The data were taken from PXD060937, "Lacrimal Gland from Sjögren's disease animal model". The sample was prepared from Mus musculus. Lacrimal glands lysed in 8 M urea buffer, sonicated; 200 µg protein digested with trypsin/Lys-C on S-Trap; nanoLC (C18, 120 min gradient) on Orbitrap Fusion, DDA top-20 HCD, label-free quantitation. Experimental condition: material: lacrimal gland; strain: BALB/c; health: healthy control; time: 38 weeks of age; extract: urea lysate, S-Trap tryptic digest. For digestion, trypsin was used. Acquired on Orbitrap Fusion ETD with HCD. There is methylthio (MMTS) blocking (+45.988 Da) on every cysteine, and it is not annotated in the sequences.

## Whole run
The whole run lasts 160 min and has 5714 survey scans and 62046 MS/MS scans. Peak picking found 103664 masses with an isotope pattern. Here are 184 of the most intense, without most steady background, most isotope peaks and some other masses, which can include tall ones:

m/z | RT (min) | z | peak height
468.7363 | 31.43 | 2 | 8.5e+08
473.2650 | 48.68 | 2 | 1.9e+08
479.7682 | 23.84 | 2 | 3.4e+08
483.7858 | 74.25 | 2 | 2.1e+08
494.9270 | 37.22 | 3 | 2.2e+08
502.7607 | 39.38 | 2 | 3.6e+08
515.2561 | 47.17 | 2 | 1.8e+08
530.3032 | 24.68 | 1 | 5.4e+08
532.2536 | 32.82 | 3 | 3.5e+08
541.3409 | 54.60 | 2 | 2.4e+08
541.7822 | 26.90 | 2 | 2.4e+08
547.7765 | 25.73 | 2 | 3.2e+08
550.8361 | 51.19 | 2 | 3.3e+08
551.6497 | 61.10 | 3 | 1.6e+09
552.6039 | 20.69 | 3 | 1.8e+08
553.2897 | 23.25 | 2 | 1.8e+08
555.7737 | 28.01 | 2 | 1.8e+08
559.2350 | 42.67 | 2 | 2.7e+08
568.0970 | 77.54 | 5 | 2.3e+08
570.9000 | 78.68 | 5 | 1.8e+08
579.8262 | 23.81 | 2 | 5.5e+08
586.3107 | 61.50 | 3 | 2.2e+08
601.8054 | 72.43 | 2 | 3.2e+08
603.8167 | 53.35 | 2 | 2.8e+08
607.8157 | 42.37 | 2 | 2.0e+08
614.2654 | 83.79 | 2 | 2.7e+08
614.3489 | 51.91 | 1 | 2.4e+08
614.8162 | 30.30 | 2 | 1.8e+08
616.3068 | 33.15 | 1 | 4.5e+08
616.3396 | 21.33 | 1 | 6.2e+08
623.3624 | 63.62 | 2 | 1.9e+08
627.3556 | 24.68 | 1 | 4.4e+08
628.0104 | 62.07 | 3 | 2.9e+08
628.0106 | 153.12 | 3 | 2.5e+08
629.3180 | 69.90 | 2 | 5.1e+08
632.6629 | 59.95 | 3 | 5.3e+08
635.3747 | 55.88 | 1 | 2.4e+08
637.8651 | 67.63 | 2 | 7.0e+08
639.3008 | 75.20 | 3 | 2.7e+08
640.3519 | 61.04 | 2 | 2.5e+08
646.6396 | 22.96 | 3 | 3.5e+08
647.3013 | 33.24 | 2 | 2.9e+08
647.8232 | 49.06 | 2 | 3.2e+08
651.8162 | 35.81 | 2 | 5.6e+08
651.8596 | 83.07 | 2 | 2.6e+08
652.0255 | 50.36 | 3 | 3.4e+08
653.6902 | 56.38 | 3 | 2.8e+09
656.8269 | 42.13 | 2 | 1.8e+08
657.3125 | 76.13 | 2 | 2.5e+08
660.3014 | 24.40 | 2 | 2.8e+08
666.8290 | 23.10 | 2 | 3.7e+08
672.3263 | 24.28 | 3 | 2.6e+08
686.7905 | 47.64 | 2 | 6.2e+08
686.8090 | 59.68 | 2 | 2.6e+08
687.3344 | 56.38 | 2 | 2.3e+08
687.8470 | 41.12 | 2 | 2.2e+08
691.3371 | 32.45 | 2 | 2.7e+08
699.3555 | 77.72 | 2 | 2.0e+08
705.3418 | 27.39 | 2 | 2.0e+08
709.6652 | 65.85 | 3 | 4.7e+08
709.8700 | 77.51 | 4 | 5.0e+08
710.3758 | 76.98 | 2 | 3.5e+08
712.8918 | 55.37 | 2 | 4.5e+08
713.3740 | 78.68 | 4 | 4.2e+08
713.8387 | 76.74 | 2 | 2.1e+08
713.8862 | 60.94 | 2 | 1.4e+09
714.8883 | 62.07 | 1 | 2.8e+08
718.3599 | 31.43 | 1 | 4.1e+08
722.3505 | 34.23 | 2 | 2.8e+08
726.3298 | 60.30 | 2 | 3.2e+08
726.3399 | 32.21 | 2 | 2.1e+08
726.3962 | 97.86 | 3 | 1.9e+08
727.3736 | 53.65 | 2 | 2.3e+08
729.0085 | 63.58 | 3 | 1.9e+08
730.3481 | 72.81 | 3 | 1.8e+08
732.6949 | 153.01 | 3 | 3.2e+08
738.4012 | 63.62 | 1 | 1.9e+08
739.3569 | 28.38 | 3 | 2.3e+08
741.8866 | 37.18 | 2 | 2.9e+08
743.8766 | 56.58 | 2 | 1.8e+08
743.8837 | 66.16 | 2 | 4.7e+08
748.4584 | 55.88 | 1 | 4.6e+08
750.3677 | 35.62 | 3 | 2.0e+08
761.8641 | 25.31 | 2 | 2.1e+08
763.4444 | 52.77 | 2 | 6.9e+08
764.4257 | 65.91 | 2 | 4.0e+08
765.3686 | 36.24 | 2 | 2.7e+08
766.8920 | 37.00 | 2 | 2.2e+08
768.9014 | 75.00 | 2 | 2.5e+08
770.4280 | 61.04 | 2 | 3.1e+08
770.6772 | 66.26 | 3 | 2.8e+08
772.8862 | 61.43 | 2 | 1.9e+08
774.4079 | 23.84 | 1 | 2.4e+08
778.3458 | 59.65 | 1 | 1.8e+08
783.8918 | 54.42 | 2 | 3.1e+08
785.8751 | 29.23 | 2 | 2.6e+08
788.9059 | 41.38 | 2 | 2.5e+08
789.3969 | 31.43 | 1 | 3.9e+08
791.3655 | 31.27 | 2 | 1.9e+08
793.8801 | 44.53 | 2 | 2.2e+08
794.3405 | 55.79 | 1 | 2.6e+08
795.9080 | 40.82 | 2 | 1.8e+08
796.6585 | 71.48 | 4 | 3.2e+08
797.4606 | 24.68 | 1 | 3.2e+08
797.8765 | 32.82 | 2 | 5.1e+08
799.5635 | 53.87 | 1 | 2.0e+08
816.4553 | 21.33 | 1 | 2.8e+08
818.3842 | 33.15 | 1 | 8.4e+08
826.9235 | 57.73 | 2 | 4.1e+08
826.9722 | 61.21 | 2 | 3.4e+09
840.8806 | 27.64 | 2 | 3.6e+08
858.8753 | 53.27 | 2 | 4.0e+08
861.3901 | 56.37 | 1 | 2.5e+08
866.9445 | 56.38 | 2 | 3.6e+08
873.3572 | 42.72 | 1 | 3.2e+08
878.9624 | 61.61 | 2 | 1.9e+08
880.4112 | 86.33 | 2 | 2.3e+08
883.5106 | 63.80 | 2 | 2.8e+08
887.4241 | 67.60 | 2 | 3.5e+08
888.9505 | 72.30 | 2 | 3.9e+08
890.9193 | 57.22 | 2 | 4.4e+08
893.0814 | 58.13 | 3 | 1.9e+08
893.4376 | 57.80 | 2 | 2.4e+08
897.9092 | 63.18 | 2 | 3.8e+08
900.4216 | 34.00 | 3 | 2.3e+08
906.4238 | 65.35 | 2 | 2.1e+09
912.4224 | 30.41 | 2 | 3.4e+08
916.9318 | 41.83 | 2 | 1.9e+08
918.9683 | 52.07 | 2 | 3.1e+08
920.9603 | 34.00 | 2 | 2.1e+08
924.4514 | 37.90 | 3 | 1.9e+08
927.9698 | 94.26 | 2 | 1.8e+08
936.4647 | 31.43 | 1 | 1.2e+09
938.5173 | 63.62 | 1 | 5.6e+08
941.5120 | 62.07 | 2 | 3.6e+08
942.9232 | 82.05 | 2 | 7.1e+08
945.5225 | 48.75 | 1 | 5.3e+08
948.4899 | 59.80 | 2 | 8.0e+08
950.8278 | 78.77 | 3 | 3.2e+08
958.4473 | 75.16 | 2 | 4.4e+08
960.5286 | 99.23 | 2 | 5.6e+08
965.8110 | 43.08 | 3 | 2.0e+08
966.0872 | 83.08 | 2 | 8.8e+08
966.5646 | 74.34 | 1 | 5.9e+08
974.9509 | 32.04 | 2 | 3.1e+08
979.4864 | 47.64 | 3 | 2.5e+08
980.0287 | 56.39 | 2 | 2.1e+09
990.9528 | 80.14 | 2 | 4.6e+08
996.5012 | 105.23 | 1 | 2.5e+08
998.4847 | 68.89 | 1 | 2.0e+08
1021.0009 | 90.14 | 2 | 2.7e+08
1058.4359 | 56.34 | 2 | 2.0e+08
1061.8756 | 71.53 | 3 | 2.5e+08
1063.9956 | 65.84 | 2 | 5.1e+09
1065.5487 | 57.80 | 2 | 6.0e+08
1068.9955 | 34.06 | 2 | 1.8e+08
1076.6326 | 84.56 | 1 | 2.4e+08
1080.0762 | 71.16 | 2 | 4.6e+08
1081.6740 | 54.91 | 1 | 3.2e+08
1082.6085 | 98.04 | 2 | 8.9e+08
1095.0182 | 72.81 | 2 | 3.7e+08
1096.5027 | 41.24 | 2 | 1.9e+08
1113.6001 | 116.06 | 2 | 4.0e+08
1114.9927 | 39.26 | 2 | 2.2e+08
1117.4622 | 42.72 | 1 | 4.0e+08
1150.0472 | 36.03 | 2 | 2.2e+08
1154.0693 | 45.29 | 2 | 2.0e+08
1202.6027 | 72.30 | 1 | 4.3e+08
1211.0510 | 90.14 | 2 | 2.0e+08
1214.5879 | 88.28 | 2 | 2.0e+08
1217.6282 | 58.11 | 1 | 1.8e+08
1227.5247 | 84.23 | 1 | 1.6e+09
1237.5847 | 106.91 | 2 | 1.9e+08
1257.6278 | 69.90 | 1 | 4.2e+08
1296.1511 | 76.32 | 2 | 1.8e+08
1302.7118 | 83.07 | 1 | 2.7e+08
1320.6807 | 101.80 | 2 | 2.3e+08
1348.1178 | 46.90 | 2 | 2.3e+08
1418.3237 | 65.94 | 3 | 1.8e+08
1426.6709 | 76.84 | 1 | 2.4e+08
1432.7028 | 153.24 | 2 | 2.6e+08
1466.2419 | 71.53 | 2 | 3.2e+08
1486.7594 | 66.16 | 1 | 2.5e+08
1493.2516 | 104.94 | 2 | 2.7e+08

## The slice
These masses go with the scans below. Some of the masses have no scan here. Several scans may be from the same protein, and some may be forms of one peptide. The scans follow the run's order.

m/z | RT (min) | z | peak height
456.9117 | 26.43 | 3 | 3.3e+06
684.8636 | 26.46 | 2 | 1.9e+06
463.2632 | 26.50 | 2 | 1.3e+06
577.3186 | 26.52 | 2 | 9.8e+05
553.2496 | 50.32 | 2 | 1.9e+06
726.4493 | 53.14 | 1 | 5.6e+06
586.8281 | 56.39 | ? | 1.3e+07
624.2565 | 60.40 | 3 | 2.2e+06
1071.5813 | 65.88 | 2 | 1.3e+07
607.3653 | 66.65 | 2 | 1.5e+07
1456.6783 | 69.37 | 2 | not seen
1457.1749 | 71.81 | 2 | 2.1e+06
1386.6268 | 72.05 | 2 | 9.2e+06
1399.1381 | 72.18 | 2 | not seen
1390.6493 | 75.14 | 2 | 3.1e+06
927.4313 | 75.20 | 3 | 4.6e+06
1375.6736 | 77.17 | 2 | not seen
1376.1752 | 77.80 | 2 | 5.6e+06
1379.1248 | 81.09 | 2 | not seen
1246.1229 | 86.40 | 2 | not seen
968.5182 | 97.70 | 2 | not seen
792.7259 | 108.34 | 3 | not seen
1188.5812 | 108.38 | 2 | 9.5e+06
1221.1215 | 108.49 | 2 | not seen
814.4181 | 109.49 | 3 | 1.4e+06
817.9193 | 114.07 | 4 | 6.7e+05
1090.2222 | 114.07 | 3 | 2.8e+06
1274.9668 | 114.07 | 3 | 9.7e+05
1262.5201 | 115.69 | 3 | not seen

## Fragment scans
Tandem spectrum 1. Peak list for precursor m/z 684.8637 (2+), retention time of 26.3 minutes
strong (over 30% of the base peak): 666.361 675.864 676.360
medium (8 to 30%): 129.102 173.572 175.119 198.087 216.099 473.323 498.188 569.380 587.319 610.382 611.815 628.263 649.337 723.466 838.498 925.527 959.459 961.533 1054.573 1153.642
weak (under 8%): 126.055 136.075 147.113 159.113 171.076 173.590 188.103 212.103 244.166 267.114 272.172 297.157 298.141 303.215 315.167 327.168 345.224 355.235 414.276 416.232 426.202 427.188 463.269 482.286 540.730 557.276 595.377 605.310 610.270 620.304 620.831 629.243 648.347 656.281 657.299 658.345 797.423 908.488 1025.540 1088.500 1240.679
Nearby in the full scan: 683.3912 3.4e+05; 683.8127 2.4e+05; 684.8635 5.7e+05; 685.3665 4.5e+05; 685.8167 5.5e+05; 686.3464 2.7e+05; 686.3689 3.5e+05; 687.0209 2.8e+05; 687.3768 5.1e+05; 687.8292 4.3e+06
Assignments:
y1 +K 147.113
y2 +R 303.215
y4 +GL 473.323
y5 +H 610.382
y6 +I 723.466
y7 +D 838.498
y8 +S 925.527
y8++ 463.269
y9 +E 1054.573
y10 +V 1153.642
y11 +S 1240.679
y11++ 620.831
b2 +QS 216.099
b3 +V 315.167
b11++ 611.815
y1-H2O 129.102
y8-NH3 908.488
b2-H2O 198.087
b3-H2O 297.157
b3-NH3 298.141
b4-H2O 426.202
b4-NH3 427.188
b6-H2O 628.263
b6-NH3 629.243
a2 188.103
parent-H2O++ 675.864
parent-NH3++ 676.360
Candidate: QSVESDIHGLRK
P(correct): 99%
Not ruled out: none in contention
From: Keratin, type I cytoskeletal 18 (Krt18, P05784) (or a close relative)

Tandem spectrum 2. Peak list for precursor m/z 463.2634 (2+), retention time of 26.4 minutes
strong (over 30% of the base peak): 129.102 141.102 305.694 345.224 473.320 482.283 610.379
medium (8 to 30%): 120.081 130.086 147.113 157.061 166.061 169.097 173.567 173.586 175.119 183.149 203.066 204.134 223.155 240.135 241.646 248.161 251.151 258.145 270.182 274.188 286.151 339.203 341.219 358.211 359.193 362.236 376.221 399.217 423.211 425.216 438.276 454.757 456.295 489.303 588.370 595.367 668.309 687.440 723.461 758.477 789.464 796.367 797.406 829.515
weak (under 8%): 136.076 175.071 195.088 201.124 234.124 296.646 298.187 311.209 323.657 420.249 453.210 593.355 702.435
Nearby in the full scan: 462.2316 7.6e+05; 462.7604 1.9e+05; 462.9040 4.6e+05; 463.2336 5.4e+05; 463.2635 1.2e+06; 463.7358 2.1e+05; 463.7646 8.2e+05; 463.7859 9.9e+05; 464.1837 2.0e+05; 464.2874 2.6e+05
Against scan 1, this peptide measures about 443.20 Da lighter. Shared peaks include that scan's y1, y4, y5 and y6.
Assignments:
y1 +K 147.113
y4 +GLR 473.320
y5 +H 610.379
y5++ 305.694
y6 +I 723.461
y6++ 362.236
b2 +SD 203.066
b4 +IH 453.210
y1-H2O 129.102
y1-NH3 130.086
y4-NH3 456.295
y5-NH3 593.355
a2 175.071
a4 425.216
Candidate: SDIHGLRK
P(correct): 95%
Not ruled out: none in contention
From: Keratin, type I cytoskeletal 18 (Krt18, P05784) (or a close relative)

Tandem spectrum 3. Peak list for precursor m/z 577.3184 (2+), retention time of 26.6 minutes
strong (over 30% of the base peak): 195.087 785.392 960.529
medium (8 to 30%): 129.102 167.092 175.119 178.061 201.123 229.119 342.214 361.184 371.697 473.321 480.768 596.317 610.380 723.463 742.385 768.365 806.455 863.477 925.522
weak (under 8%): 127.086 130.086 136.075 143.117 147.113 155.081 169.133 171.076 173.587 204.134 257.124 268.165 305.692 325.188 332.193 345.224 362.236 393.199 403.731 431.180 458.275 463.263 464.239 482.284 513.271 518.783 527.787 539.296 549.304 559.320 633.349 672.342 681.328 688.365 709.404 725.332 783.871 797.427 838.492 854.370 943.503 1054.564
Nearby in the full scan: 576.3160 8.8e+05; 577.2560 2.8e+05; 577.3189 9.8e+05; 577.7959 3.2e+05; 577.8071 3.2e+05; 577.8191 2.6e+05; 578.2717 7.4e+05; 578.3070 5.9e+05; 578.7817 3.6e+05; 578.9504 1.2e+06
Against scan 1, the neutral mass is about 215.09 Da lighter. Shared peaks include scan 1's y1, y4, y5, y6, y7, y8, y8++ and y9.
Assignments:
y1 +K 147.113
y4 +GLR 473.321
y5 +H 610.380
y5++ 305.692
y6 +I 723.463
y6++ 362.236
y7 +D 838.492
y8 +S 925.522
y8++ 463.263
y9 +E 1054.564
y9++ 527.787
b2 +VE 229.119
b4 +SD 431.180
b6 +IH 681.328
y1-H2O 129.102
y1-NH3 130.086
y9-H2O++ 518.783
a2 201.123
Candidate: VESDIHGLRK
P(correct): 99%
Not ruled out: none in contention
From: Keratin, type I cytoskeletal 18 (Krt18, P05784) (or a close relative)

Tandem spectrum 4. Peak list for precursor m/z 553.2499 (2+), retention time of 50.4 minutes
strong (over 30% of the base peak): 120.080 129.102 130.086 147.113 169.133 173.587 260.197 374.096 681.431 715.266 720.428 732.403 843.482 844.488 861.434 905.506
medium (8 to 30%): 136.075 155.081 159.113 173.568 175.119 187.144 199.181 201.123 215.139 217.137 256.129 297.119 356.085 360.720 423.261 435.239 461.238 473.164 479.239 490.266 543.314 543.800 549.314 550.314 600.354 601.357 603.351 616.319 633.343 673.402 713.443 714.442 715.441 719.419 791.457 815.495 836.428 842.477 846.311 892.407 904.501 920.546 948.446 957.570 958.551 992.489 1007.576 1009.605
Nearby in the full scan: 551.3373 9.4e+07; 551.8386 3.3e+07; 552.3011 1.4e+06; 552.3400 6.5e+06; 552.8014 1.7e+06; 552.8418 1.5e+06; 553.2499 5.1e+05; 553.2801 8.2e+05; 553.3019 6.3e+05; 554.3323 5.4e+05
Assignments:
y1 +K 147.113
y2 +I 260.197
y5 +QNM 633.343
y6 +V 732.403
y7++ +H 435.239
b3 +CSH 374.096
b4 +V 473.164
b6 +QN 715.266
b7 +M 846.311
y1-H2O 129.102
y1-NH3 130.086
y5-NH3 616.319
b3-H2O 356.085
internal HVQN 479.239
Candidate: CSHVQNMIK
P(correct): 99%
Not ruled out: none in contention
From: Large ribosomal subunit protein uL6 (Rpl9, P51410)

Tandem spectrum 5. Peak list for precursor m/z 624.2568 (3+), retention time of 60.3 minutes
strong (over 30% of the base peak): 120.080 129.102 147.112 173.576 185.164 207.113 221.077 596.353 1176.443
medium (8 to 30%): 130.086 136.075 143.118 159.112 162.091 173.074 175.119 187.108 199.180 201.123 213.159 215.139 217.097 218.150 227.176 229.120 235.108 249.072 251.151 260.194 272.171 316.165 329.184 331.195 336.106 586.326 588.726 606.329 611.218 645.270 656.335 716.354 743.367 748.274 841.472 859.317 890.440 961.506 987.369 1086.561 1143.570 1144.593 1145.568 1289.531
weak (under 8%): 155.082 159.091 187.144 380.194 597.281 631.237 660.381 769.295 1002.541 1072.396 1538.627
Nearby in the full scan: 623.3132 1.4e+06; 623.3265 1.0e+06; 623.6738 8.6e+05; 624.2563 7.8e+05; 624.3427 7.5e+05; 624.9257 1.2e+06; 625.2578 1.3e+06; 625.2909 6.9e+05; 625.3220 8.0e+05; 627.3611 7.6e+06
Assignments:
y1 +K 147.112
y2 +A 218.150
y5 +CDE 611.218
y6 +H 748.274
y10 1176.443
y10++ 588.726
y11 +L 1289.531
y11++ 645.270
y13++ +CV 769.295
b2 +FS 235.108
y1-H2O 129.102
y1-NH3 130.086
y2-NH3 201.123
y3-H2O 329.184
y7-NH3 859.317
y8-NH3 987.369
b2-H2O 217.097
b3-H2O 316.165
a2 207.113
internal SVC 336.106
imm. F 120.080
Candidate: FSVCVLGDQQHCDEAK
P(correct): 99%
Not ruled out: none in contention
From: a variant or close relative of Large ribosomal subunit protein uL1 (Rpl10a, P53026)

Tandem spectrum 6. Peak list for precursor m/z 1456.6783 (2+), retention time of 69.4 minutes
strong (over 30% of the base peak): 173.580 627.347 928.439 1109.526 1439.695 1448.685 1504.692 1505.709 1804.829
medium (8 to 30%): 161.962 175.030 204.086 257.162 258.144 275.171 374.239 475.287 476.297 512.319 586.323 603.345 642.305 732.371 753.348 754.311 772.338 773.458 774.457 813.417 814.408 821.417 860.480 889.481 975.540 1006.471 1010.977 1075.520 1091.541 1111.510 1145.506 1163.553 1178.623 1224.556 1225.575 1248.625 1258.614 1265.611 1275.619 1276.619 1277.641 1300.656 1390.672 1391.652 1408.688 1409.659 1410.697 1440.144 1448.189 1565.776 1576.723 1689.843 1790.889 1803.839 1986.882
Assignments:
y2 +QK 275.171
y3 +V 374.239
y4 +T 475.287
y5 +Q 603.345
y7 +SM 821.417
y10 +SSN 1109.526
y11 +D 1224.556
y13 +AL 1408.688
b4 512.319
b5 +D 627.347
b7 +GE 813.417
b8 +D 928.439
b9 +F 1075.520
b11 +SL 1275.619
b13 +ND 1504.692
b16 +ALD 1803.839
y2-H2O 257.162
y2-NH3 258.144
y5-NH3 586.323
y13-H2O 1390.672
y13-NH3 1391.652
y14-H2O 1505.709
y14-H2O++ 753.348
b10-NH3 1145.506
Candidate: RLLEDGEDFSLNDALDSSNSMQTVQK
P(correct): 99%
Not ruled out: none in contention
From: Keratin, type I cytoskeletal 18 (Krt18, P05784) (or a close relative)

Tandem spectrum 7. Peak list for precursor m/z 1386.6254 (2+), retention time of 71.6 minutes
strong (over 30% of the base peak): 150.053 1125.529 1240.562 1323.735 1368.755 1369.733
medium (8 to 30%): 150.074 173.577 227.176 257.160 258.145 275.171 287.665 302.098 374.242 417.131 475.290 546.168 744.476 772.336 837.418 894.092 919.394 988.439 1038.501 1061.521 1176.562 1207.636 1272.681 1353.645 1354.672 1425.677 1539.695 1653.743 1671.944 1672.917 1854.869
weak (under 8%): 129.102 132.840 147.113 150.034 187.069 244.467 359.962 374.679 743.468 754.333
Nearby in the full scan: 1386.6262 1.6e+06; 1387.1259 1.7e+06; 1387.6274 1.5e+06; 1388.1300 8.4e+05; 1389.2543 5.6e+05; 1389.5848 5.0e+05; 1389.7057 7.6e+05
Compared with scan 6, the neutral mass is about 140.11 Da lighter. Shared peaks include scan 6's y2, y3 and y4.
Assignments:
y1 +K 147.113
y2 +Q 275.171
y3 +V 374.242
y4 +T 475.290
y7 +SM[+15.9949]Q 837.418
y9 +SN 1038.501
y10 +S 1125.529
y11 +D 1240.562
y12 +L 1353.645
y14 +DA 1539.695
y15 +N 1653.743
b2 +LL 227.176
b7 772.336
b8 +F 919.394
y1-H2O 129.102
y2-H2O 257.160
y2-NH3 258.145
y10-CH4SO 1061.521
y11-CH4SO 1176.562
b7-H2O 754.333
b9-H2O 988.439
internal EDG 302.098
Candidate: LLEDGEDFSLNDALDSSNSM[+15.9949]QTVQK
P(correct): 99%
Not ruled out: none in contention
From: Keratin, type I cytoskeletal 18 (Krt18, P05784) (or a close relative)

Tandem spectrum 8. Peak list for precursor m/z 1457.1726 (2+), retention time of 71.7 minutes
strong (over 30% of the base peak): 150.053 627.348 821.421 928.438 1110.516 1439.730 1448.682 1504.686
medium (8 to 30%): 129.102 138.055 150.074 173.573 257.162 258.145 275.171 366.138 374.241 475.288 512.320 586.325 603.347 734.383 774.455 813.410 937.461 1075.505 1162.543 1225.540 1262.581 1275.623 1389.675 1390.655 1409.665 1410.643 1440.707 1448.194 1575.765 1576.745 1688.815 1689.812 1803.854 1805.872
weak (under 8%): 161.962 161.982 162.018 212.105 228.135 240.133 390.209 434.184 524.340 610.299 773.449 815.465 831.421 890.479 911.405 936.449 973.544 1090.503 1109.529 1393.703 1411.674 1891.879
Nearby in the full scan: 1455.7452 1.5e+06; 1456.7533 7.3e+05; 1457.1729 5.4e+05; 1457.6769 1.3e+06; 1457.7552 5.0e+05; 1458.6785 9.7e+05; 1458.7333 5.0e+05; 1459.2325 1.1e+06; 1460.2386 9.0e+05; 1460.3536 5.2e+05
Against scan 6, the neutral mass is about 0.99 Da heavier. The peaks in common include scan 6's b11, b13, b16, y2, y3, y4, y5 and y7. Shifted by that mass: scan 6's y10 to 1110.516, y11 to 1225.540, y13 to 1409.665.
Assignments:
y2 +QK 275.171
y3 +V 374.241
y4 +T 475.288
y5 +Q 603.347
y6 +M 734.383
y7 +S 821.421
y8 +N[+0.9840] 936.449
y10 +SS 1110.516
y11 +D 1225.540
y13 +AL 1409.665
b4 512.320
b5 +D 627.348
b7 +GE 813.410
b8 +D 928.438
b9 +F 1075.505
b10 +S 1162.543
b11 +L 1275.623
b12 +N 1389.675
b13 +D 1504.686
b15 +AL 1688.815
b16 +D 1803.854
y1-H2O 129.102
y2-H2O 257.162
y2-NH3 258.145
y5-NH3 586.325
b8-NH3 911.405
internal LN 228.135
b15 iso1 1689.812
Candidate: RLLEDGEDFSLNDALDSSN[+0.9840]SMQTVQK
P(correct): 99%
Not ruled out: none in contention
From: Keratin, type I cytoskeletal 18 (Krt18, P05784) (or a close relative)

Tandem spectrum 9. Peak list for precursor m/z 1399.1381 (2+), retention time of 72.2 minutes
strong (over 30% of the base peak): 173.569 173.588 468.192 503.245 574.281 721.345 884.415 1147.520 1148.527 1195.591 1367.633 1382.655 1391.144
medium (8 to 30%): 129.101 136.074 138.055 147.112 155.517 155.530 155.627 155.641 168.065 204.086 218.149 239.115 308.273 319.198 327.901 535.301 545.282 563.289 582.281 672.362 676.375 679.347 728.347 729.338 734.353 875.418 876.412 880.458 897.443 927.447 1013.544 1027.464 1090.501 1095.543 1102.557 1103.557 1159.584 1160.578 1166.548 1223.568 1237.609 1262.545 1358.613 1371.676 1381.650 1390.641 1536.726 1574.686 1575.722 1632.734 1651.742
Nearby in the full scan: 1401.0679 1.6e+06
Assignments:
y1 +K 147.112
y2 +A 218.149
y3 +T 319.198
y4 +C 468.192
y6 +FI 728.347
y7 +F 875.418
y9 +SQ 1090.501
y10 +G 1147.520
y11 +N[+0.9840] 1262.545
y14 +PNT 1574.686
b2 +HT 239.115
b6 563.289
b7 +L 676.375
b12 1166.548
b13 +G 1223.568
y1-H2O 129.101
b6-H2O 545.282
b12-CH4SO 1102.557
b13-CH4SO 1159.584
b17-H2O 1632.734
a13 1195.591
parent-NH3++ 1390.641
b12-CH4SO iso1 1103.557
y10 iso1 1148.527
parent-NH3++ iso1 1391.144
Candidate: HTGPGILSM[+15.9949]ANAGPNTN[+0.9840]GSQFFICTAK
P(correct): 90%
Not ruled out: none in contention
From: Peptidyl-prolyl cis-trans isomerase A (Ppia, P17742)

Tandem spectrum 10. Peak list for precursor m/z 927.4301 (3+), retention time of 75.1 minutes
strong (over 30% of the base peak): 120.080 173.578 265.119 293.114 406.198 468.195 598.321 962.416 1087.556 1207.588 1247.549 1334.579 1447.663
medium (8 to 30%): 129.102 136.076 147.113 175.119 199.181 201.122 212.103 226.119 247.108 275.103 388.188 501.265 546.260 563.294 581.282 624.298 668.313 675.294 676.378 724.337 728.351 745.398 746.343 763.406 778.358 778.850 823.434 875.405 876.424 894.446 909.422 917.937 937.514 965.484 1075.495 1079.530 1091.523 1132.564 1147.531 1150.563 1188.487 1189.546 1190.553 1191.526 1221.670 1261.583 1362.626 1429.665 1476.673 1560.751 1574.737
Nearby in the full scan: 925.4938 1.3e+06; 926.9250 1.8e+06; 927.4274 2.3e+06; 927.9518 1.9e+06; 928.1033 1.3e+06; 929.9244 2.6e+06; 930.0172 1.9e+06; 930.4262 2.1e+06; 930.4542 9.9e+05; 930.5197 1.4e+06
Against scan 9, this peptide measures about 16.99 Da lighter. Shared peaks include scan 9's b6, b7, y1, y4, y6, y7 and y10.
Assignments:
y1 +K 147.113
y4 +CTA 468.195
y5 +I 581.282
y6 +F 728.351
y7 +F 875.405
y10 +GSQ 1147.531
y11 +N 1261.583
y12 +T 1362.626
y13 +N 1476.673
b6 563.294
b7 +L 676.378
b8 +S 763.406
b9 +M 894.446
b10 +A 965.484
b11 +N 1079.530
b12 +A 1150.563
b13 +G 1207.588
y1-H2O 129.102
y2-NH3 201.122
y14-H2O++ 778.358
y14-NH3++ 778.850
b8-H2O 745.398
b9-H2O 876.424
b12-H2O 1132.564
b13-NH3 1190.553
b22-H2O++ 1091.523
internal GPG 212.103
internal AGP 226.119
imm. F 120.080
Candidate: HTGPGILSMANAGPNTNGSQFFICTAK
P(correct): 90%
Not ruled out: none in contention
From: Peptidyl-prolyl cis-trans isomerase A (Ppia, P17742)
Likely also present: EYLLSGDISEAEHCLK [z=2] - b2 293.114, b3 406.198, y5 675.294, y9 1075.495, y12 1334.579, y13 1447.663

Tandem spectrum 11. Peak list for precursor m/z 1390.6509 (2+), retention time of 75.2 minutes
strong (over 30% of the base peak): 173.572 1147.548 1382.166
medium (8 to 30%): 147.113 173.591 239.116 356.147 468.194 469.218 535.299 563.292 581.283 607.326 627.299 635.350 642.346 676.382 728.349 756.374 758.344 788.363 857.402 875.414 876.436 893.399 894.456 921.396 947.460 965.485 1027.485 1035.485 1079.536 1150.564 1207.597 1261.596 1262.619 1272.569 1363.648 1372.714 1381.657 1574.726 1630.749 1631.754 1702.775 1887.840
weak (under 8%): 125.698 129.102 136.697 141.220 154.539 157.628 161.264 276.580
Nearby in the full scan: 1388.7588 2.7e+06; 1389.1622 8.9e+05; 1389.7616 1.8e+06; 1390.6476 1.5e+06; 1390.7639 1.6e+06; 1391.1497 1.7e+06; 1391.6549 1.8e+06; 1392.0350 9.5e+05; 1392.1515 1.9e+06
Same neutral mass as scan 10, at another charge and at about the same time. Shared peaks include that scan's b13, y1, y4, y5, y6, y7, y10 and y11.
Assignments:
y1 +K 147.113
y4 +CTA 468.194
y5 +I 581.283
y6 +F 728.349
y7 +F 875.414
y10 +GSQ 1147.548
y11 +N 1261.596
y15 1630.749
b2 +HT 239.116
b6 563.292
b7 +L 676.382
b9 +SM 894.456
b10 +A 965.485
b11 +N 1079.536
b12 +A 1150.564
b13 +G 1207.597
y1-H2O 129.102
y7-H2O 857.402
y25-H2O++ 1262.619
b9-H2O 876.436
a6 535.299
parent-H2O++ 1381.657
parent-NH3++ 1382.166
y15 iso1 1631.754
Candidate: HTGPGILSMANAGPNTNGSQFFICTAK
P(correct): 99%
Not ruled out: none in contention
From: Peptidyl-prolyl cis-trans isomerase A (Ppia, P17742)

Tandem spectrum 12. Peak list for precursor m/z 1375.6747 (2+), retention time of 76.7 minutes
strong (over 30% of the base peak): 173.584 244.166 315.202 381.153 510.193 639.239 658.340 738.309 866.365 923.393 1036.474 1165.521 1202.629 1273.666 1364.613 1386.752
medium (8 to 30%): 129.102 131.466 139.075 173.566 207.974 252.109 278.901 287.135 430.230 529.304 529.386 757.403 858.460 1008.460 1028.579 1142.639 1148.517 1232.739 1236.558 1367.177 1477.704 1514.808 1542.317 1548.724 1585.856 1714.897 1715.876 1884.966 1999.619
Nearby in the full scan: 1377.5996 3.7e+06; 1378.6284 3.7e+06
Assignments:
y2 +PK 244.166
y3 +A 315.202
y4 +D 430.230
y5 +V 529.304
y6 +E 658.340
y7 +V 757.403
y8 +T 858.460
y10 +GL 1028.579
y12 +SS 1202.629
y13 +A 1273.666
y14 +I 1386.752
y15 +Q 1514.808
y16 +A 1585.856
y17 +E 1714.897
y19 +GL 1884.966
b2 +NH 252.109
b3 +E 381.153
b4 +E 510.193
b5 +E 639.239
b6 +V 738.309
b7 +Q 866.365
b8 +G 923.393
b9 +L 1036.474
b10 +E 1165.521
b11 +A 1236.558
b12 +Q 1364.613
b13 +I 1477.704
b14 +A 1548.724
y1-H2O 129.102
parent-NH3++ 1367.177
Candidate: NHEEEVQGLEAQIASSGLTVEVDAPK
P(correct): 99%
Not ruled out: none in contention
From: Keratin, type I cytoskeletal 18 (Krt18, P05784) (or a close relative)

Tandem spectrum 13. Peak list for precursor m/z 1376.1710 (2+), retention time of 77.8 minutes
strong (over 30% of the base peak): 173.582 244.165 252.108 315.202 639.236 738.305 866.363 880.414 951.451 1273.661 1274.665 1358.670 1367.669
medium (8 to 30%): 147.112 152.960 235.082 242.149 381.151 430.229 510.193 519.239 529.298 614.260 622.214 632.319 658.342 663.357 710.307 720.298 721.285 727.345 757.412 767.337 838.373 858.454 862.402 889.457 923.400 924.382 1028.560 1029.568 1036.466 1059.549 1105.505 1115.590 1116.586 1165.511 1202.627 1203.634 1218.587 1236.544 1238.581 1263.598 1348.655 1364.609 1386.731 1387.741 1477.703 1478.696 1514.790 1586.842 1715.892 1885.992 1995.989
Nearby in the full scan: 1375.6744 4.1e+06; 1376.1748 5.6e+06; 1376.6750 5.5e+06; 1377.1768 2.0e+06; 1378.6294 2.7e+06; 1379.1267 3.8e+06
Assignments:
y1 +K 147.112
y2 +P 244.165
y3 +A 315.202
y4 +D 430.229
y5 +V 529.298
y6 +E 658.342
y7 +V 757.412
y8 +T 858.454
y10 +GL 1028.560
y11 +S 1115.590
y12 +S 1202.627
y13 +A 1273.661
y14 +I 1386.731
y15 +Q 1514.790
b2 +NH 252.108
b3 +E 381.151
b4 +E 510.193
b5 +E 639.236
b6 +V 738.305
b7 +Q 866.363
b9 +GL 1036.466
b10 +E 1165.511
b11 +A 1236.544
b12 +Q 1364.609
b13 +I 1477.703
b23++ 1218.587
b2-NH3 235.082
b5-NH3 622.214
b6-H2O 720.298
b6-NH3 721.285
a6 710.307
internal QI 242.149
y10 iso1 1029.568
y11 iso1 1116.586
y12 iso1 1203.634
y13 iso1 1274.665
y14 iso1 1387.741
b13 iso1 1478.696
Candidate: NHEEEVQGLEAQIASSGLTVEVDAPK as its M+1 isotope
P(correct): 80%
Not ruled out: something unlisted, 20%
From: Keratin, type I cytoskeletal 18 (Krt18, P05784) (or a close relative), if the peptide is right

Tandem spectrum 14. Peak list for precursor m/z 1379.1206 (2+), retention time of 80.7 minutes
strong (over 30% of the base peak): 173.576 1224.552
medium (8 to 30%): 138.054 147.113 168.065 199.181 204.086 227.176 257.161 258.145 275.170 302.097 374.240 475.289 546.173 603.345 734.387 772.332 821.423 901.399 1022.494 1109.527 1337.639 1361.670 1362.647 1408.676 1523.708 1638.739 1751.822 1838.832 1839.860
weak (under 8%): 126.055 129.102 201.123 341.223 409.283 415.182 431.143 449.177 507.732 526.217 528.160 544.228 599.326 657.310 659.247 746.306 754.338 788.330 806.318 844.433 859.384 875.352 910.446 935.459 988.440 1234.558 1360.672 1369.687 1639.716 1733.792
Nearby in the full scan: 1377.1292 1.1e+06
Relative to scan 8, this peptide measures about 156.10 Da lighter. The peaks in common include that scan's y2, y3, y4, y5, y6 and y7. Shifted by that mass: that scan's b7 to 657.310 (b6 here), b8 to 772.332 (b7 here).
Assignments:
y1 +K 147.113
y2 +Q 275.170
y3 +V 374.240
y4 +T 475.289
y5 +Q 603.345
y6 +M 734.387
y7 +S 821.423
y8 +N 935.459
y9 +S 1022.494
y10 +S 1109.527
y11 +D 1224.552
y12 +L 1337.639
y13 +A 1408.676
y14 +D 1523.708
y15 +N[+0.9840] 1638.739
y16 +L 1751.822
y17 +S 1838.832
b2 +LL 227.176
b6 657.310
b7 +D 772.332
b11 1234.558
y1-H2O 129.102
y2-H2O 257.161
y2-NH3 258.145
y16-H2O 1733.792
b7-H2O 754.338
b8-H2O 901.399
b9-H2O 988.440
a2 199.181
internal SL 201.123
internal EDG 302.097
internal LEDG 415.182
internal EDGE 431.143
Candidate: LLEDGEDFSLN[+0.9840]DALDSSNSMQTVQK
P(correct): 99%
Not ruled out: none in contention
From: Keratin, type I cytoskeletal 18 (Krt18, P05784) (or a close relative)

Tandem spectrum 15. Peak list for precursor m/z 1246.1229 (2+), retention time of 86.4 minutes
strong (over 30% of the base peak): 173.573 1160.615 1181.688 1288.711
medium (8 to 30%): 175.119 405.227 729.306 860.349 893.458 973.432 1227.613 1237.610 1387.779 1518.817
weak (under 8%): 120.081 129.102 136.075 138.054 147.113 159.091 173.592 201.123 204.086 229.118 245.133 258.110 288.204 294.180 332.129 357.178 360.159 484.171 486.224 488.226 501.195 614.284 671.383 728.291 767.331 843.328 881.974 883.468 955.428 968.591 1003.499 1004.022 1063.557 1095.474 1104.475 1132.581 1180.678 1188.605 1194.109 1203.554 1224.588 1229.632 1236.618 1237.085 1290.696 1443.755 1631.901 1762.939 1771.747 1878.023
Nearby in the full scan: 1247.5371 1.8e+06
Assignments:
y1 +R 175.119
y3 +MV 405.227
y7 893.458
y9 +GL 1063.557
y10 +P 1160.615
y11 +K 1288.711
y12 +V 1387.779
y13 +M 1518.817
y14 +L 1631.901
y15 +M 1762.939
y15++ 881.974
y21++ 1188.605
b2 +DI 229.118
b3 +Q 357.178
b4 +E 486.224
b6 +GA 614.284
b7 +D 729.306
b8 +M 860.349
b9 +L 973.432
b10 +M 1104.475
b11 +V 1203.554
b8-NH3 843.328
b9-H2O 955.428
a2 201.123
parent-NH3++ 1237.610
internal ML 245.133
internal QE 258.110
internal DML 360.159
imm. Y 136.075
Candidate: DIQEGADMLMVKPGLPYLDMVR
P(correct): 99%
Not ruled out: none in contention
From: Delta-aminolevulinic acid dehydratase (Alad, P10518)

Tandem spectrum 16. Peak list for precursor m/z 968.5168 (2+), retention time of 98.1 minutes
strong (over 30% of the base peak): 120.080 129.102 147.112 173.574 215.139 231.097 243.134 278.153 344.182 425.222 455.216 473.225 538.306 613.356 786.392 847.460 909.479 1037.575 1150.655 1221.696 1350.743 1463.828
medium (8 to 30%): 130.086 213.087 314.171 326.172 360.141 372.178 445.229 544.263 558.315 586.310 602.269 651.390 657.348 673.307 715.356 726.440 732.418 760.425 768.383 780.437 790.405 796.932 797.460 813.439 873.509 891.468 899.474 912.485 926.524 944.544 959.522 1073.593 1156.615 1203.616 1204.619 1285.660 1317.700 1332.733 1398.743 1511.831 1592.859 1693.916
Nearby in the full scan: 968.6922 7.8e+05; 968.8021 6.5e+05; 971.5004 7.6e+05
Assignments:
y1 +K 147.112
y2 +M 278.153
y3 +F 425.222
y4 +L 538.306
y5 +L 651.390
y6 +E 780.437
y7 +E 909.479
y8 +K 1037.575
y9 +L 1150.655
y10 +A 1221.696
y11 +E 1350.743
y12 +I 1463.828
y12++ 732.418
y13 +E 1592.859
y13++ 796.932
y14 +T 1693.916
y14++ 847.460
b2 +LE 243.134
b3 +T 344.182
b4 +E 473.225
b5 +I 586.310
b6 +E 715.356
b7 +A 786.392
b8 +L 899.474
b10 +KE 1156.615
b11 +E 1285.660
b12 +L 1398.743
b13 +L 1511.831
y1-H2O 129.102
y1-NH3 130.086
y7-H2O 891.468
y11-H2O 1332.733
b3-H2O 326.172
b4-H2O 455.216
b7-H2O 768.383
a2 215.139
a4 445.229
a5 558.315
parent-H2O++ 959.522
internal ET-H2O 213.087
internal ET 231.097
internal IEA 314.171
internal ETE 360.141
internal EIE 372.178
imm. F 120.080
Candidate: LETEIEALKEELLFMK
P(correct): 99%
Not ruled out: none in contention
From: Keratin, type I cytoskeletal 18 (Krt18, P05784) (or a close relative)

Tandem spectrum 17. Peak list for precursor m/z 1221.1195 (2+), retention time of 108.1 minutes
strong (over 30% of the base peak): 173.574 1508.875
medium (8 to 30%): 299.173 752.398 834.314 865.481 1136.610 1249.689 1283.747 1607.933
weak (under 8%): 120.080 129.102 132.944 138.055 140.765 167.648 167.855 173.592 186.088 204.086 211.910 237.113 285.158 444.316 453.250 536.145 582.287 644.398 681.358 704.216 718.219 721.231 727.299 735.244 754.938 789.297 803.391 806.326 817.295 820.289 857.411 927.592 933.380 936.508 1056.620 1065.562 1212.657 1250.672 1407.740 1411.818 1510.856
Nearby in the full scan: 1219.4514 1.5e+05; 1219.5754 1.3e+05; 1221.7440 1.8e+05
Assignments:
y4 444.316
y6 +AE 644.398
y9 +VAL 927.592
y10 +E 1056.620
y13 +GAV 1283.747
y15 +GA 1411.818
y16 +P 1508.875
y16++ 754.938
y17 +V 1607.933
b2 +NA 186.088
b3 +I 299.173
b7 735.244
b8 +V 834.314
b9 +V 933.380
y1-H2O 129.102
b7-NH3 718.219
b8-NH3 817.295
Candidate: NAIDDGCVVPGAGAVEVALAEALIK
P(correct): 90%
Not ruled out: none in contention
From: T-complex protein 1 subunit zeta (Cct6a, P80317)

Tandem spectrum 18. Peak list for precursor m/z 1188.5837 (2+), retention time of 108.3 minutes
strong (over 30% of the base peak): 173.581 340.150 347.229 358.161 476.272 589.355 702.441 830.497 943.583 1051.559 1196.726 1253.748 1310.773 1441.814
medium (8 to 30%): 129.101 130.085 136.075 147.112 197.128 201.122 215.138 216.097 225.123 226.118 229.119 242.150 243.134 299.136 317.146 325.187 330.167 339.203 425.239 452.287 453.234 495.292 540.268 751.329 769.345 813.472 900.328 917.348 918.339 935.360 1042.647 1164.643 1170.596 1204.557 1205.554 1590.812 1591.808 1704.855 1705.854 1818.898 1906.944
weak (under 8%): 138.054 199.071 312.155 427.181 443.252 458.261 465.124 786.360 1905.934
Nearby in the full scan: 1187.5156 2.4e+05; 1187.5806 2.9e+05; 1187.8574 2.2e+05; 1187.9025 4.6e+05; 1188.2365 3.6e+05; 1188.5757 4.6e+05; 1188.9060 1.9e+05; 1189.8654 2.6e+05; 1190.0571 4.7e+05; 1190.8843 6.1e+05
Assignments:
y1 +K 147.112
y3 +SL 347.229
y4 +E 476.272
y5 +L 589.355
y6 +L 702.441
y7 +Q 830.497
y8 +L 943.583
y9 +V 1042.647
y11 +PG 1196.726
y12 +G 1253.748
y13 +G 1310.773
y14 +M 1441.814
y15 +C 1590.812
y16 +N 1704.855
y17 +N 1818.898
y18 +S 1905.934
b2 +EL 243.134
b3 +D 358.161
b7 786.360
b8 +C 935.360
y1-H2O 129.101
y1-NH3 130.085
y4-H2O 458.261
y7-NH3 813.472
b2-H2O 225.123
b3-H2O 340.150
b4-H2O 453.234
b5-H2O 540.268
b7-NH3 769.345
b8-H2O 917.348
b8-NH3 918.339
a2 215.138
a3 330.167
internal LS 201.122
internal LD 229.119
internal LQ 242.150
internal LLES 443.252
internal SNNC 465.124
internal PGVLQ 495.292
y15 iso1 1591.808
y16 iso1 1705.854
y18 iso1 1906.944
Candidate: ELDLSNNCMGGPGVLQLLESLK
P(correct): 99%
Not ruled out: none in contention
From: Ribonuclease inhibitor (Rnh1, Q91VI7)

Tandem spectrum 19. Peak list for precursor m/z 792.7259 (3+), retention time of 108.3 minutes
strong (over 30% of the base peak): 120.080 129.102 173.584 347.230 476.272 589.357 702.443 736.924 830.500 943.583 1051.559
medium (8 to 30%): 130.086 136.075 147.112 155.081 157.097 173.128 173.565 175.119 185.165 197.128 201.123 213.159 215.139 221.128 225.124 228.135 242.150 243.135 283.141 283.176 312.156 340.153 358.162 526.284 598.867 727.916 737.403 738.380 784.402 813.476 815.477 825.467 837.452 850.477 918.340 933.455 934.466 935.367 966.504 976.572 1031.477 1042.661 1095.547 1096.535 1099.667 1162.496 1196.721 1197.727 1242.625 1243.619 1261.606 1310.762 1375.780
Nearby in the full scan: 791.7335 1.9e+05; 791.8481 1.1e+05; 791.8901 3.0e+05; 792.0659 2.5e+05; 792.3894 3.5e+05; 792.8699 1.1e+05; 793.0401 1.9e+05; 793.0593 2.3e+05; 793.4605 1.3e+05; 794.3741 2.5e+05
The same neutral mass as scan 18, at another charge and at about the same time. The peaks in common include scan 18's y4, y5, y6, y7, y8, y9, y11 and y13.
Assignments:
y1 +K 147.112
y3 +SL 347.230
y4 +E 476.272
y5 +L 589.357
y6 +L 702.443
y7 +Q 830.500
y8 +L 943.583
y9 +V 1042.661
y10 +G 1099.667
y11 +P 1196.721
y11++ 598.867
y13 +GG 1310.762
b2 +EL 243.135
b3 +D 358.162
b8 935.367
y1-H2O 129.102
y1-NH3 130.086
y7-NH3 813.476
b2-H2O 225.124
b3-H2O 340.153
b8-NH3 918.340
a2 215.139
y11 iso1 1197.727
Candidate: ELDLSNNCMGGPGVLQLLESLK
P(correct): 99%
Not ruled out: none in contention
From: Ribonuclease inhibitor (Rnh1, Q91VI7)

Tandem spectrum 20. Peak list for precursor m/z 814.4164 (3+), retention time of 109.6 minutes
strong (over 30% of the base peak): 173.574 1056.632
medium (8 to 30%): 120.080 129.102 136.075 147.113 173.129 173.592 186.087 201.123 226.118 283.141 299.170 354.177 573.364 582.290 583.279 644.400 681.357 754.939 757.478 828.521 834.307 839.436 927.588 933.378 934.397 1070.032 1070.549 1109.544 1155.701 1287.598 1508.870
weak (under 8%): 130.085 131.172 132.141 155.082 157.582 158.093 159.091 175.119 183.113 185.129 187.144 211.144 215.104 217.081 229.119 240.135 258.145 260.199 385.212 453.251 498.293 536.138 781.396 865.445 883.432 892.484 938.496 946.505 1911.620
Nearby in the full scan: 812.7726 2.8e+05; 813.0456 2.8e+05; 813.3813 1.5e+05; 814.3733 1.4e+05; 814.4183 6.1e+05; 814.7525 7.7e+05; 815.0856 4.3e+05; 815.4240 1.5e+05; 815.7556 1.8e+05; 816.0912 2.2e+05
The same neutral mass as scan 17, in a different charge state. Shared peaks include that scan's b3, b8, b9, y6, y9, y10, y16 and y16++.
Assignments:
y1 +K 147.113
y2 +I 260.199
y3++ +L 187.144
y5 +EA 573.364
y6 +A 644.400
y7 +L 757.478
y8 +A 828.521
y9 +V 927.588
y10 +E 1056.632
y11 +V 1155.701
y16 1508.870
y16++ 754.939
b2 +NA 186.087
b3 +I 299.170
b8 834.307
b9 +V 933.378
y1-H2O 129.102
y1-NH3 130.085
a2 158.093
internal PGA 226.118
internal PGAG 283.141
internal PGAGA 354.177
Candidate: NAIDDGCVVPGAGAVEVALAEALIK
P(correct): 99%
Not ruled out: none in contention
From: T-complex protein 1 subunit zeta (Cct6a, P80317)

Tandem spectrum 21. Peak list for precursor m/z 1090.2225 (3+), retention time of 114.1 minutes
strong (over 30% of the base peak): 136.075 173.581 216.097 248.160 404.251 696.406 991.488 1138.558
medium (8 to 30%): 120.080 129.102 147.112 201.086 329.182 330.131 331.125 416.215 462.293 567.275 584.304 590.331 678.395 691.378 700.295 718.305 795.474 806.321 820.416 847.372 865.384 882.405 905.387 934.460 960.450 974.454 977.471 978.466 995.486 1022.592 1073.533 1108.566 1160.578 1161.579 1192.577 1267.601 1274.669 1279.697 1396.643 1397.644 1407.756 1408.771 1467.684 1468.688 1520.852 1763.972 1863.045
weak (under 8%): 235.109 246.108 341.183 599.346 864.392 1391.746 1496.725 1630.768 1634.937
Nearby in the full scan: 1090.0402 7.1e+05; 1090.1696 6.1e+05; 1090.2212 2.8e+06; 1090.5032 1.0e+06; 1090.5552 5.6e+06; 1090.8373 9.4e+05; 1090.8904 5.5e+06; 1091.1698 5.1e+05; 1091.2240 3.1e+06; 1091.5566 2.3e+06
Assignments:
y1 +K 147.112
y4 +TTI 462.293
y5 +H 599.346
y6 +P 696.406
y7 +V 795.474
y9 +NI 1022.592
y11 +EQ 1279.697
y12 +Q 1407.756
y13 +L 1520.852
b2 +TN 216.097
b3 +L 329.182
b4 +S 416.215
y1-H2O 129.102
y6-H2O 678.395
b6-H2O 584.304
b27-NH3++ 1496.725
y12 iso1 1408.771
Candidate: TNLSSVSDCVQQVVELLQEQNIVPHTTIK
P(correct): 90%
Not ruled out: none in contention
From: Bifunctional 3'-phosphoadenosine 5'-phosphosulfate synthase 2 (Papss2, O88428)
Likely also present: SGTIFDNFLITNDEAYAEEFGNETWGVTK [z=3] - b3 246.108, y2 248.160, y4 404.251, y5 590.331, y6 691.378, y7 820.416, b8 882.405, y8 934.460, y9 991.488, b9 995.486, b10 1108.566, y10 1138.558, y11 1267.601, y12 1396.643, y13 1467.684

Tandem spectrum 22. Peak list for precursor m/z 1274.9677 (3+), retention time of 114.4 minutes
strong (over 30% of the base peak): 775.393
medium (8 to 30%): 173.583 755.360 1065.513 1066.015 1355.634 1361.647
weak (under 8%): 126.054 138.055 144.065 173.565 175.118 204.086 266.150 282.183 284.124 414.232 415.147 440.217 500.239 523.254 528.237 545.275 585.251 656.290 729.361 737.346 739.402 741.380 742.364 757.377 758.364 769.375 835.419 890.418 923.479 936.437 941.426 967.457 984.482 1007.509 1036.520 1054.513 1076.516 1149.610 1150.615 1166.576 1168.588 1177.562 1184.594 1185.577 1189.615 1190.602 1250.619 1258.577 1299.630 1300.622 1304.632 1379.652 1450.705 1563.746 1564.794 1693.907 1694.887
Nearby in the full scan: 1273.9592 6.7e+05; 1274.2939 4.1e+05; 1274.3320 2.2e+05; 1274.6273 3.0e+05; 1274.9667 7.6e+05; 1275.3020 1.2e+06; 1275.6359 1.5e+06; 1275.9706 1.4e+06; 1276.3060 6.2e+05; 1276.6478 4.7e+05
Assignments:
y1 +R 175.118
y6 775.393
y7 +D 890.418
y9 +SV 1076.516
y10 +L 1189.615
y11 +D 1304.632
y12 +G 1361.647
y20++ 1065.513
b4 414.232
b5 +M 545.275
b10 984.482
b12 +TV 1184.594
b13 +D 1299.630
b17 1693.907
y6-NH3 758.364
y13-NH3++ 729.361
b3-H2O 282.183
b10-NH3 967.457
b12-H2O 1166.576
b14-NH3 1379.652
b15-NH3 1450.705
b16-NH3 1563.746
internal PPA 266.150
internal PAD 284.124
internal PPAC 415.147
internal PADGV 440.217
internal PPACLG 585.251
y20++ iso1 1066.015
b13 iso1 1300.622
Candidate: SLVNMPADGVTVDPALLPPACLGALGDLSVDPPMQFR
P(correct): 90%
Not ruled out: none in contention
From: Lipopolysaccharide-responsive and beige-like anchor protein (Lrba, Q9ESE1)

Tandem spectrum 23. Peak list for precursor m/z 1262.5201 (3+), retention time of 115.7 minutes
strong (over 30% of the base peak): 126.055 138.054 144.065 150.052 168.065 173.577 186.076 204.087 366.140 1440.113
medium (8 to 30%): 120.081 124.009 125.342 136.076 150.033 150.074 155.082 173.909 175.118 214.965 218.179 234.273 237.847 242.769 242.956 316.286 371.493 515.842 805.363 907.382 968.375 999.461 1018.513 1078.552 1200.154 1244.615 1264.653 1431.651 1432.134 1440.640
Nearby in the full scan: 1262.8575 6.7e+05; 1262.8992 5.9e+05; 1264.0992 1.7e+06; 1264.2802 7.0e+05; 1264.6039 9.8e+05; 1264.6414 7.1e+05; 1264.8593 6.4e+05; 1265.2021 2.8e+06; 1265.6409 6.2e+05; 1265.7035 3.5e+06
Assignments: none made
Candidate: not identified

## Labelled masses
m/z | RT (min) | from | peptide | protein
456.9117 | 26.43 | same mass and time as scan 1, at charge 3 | QSVESDIHGLRK | Krt18 (or a close relative)
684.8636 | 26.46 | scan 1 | QSVESDIHGLRK | Krt18 (or a close relative)
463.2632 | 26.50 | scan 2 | SDIHGLRK | Krt18 (or a close relative)
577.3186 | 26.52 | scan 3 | VESDIHGLRK | Krt18 (or a close relative)
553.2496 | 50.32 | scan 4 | CSHVQNMIK | Rpl9
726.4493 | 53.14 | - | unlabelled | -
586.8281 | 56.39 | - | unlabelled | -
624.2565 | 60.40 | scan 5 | FSVCVLGDQQHCDEAK | a variant or close relative of Rpl10a
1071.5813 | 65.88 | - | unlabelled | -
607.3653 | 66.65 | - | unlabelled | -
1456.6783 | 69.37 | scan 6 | RLLEDGEDFSLNDALDSSNSMQTVQK | Krt18 (or a close relative)
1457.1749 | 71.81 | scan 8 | RLLEDGEDFSLNDALDSSN[+0.9840]SMQTVQK | Krt18 (or a close relative)
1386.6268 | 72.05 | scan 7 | LLEDGEDFSLNDALDSSNSM[+15.9949]QTVQK | Krt18 (or a close relative)
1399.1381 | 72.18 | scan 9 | HTGPGILSM[+15.9949]ANAGPNTN[+0.9840]GSQFFICTAK | Ppia
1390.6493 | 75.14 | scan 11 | HTGPGILSMANAGPNTNGSQFFICTAK | Ppia
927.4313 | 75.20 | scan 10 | HTGPGILSMANAGPNTNGSQFFICTAK | Ppia
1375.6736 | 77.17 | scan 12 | NHEEEVQGLEAQIASSGLTVEVDAPK | Krt18 (or a close relative)
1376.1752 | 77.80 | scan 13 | NHEEEVQGLEAQIASSGLTVEVDAPK as its M+1 isotope (uncertain) | Krt18 (or a close relative), if the peptide is right
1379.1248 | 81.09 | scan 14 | LLEDGEDFSLN[+0.9840]DALDSSNSMQTVQK | Krt18 (or a close relative)
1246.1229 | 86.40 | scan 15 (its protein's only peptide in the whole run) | DIQEGADMLMVKPGLPYLDMVR | Alad (rests on one peptide)
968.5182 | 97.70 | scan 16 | LETEIEALKEELLFMK | Krt18 (or a close relative)
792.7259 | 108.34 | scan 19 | ELDLSNNCMGGPGVLQLLESLK | Rnh1
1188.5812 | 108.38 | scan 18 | ELDLSNNCMGGPGVLQLLESLK | Rnh1
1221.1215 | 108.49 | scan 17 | NAIDDGCVVPGAGAVEVALAEALIK | Cct6a
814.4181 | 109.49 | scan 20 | NAIDDGCVVPGAGAVEVALAEALIK | Cct6a
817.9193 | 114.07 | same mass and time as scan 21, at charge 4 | TNLSSVSDCVQQVVELLQEQNIVPHTTIK | Papss2
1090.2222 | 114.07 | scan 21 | TNLSSVSDCVQQVVELLQEQNIVPHTTIK | Papss2
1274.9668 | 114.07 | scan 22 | SLVNMPADGVTVDPALLPPACLGALGDLSVDPPMQFR | Lrba
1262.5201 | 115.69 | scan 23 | unlabelled | -

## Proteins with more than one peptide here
- Scans 1, 2, 3, 6, 7, 8, 12, 14 and 16: 7 peptides of Keratin, type I cytoskeletal 18 (Krt18, P05784). These scans cover residues 169-180, 192-207, 209-234 and 375-400 of its 423 residues. Scan 13 may belong here too.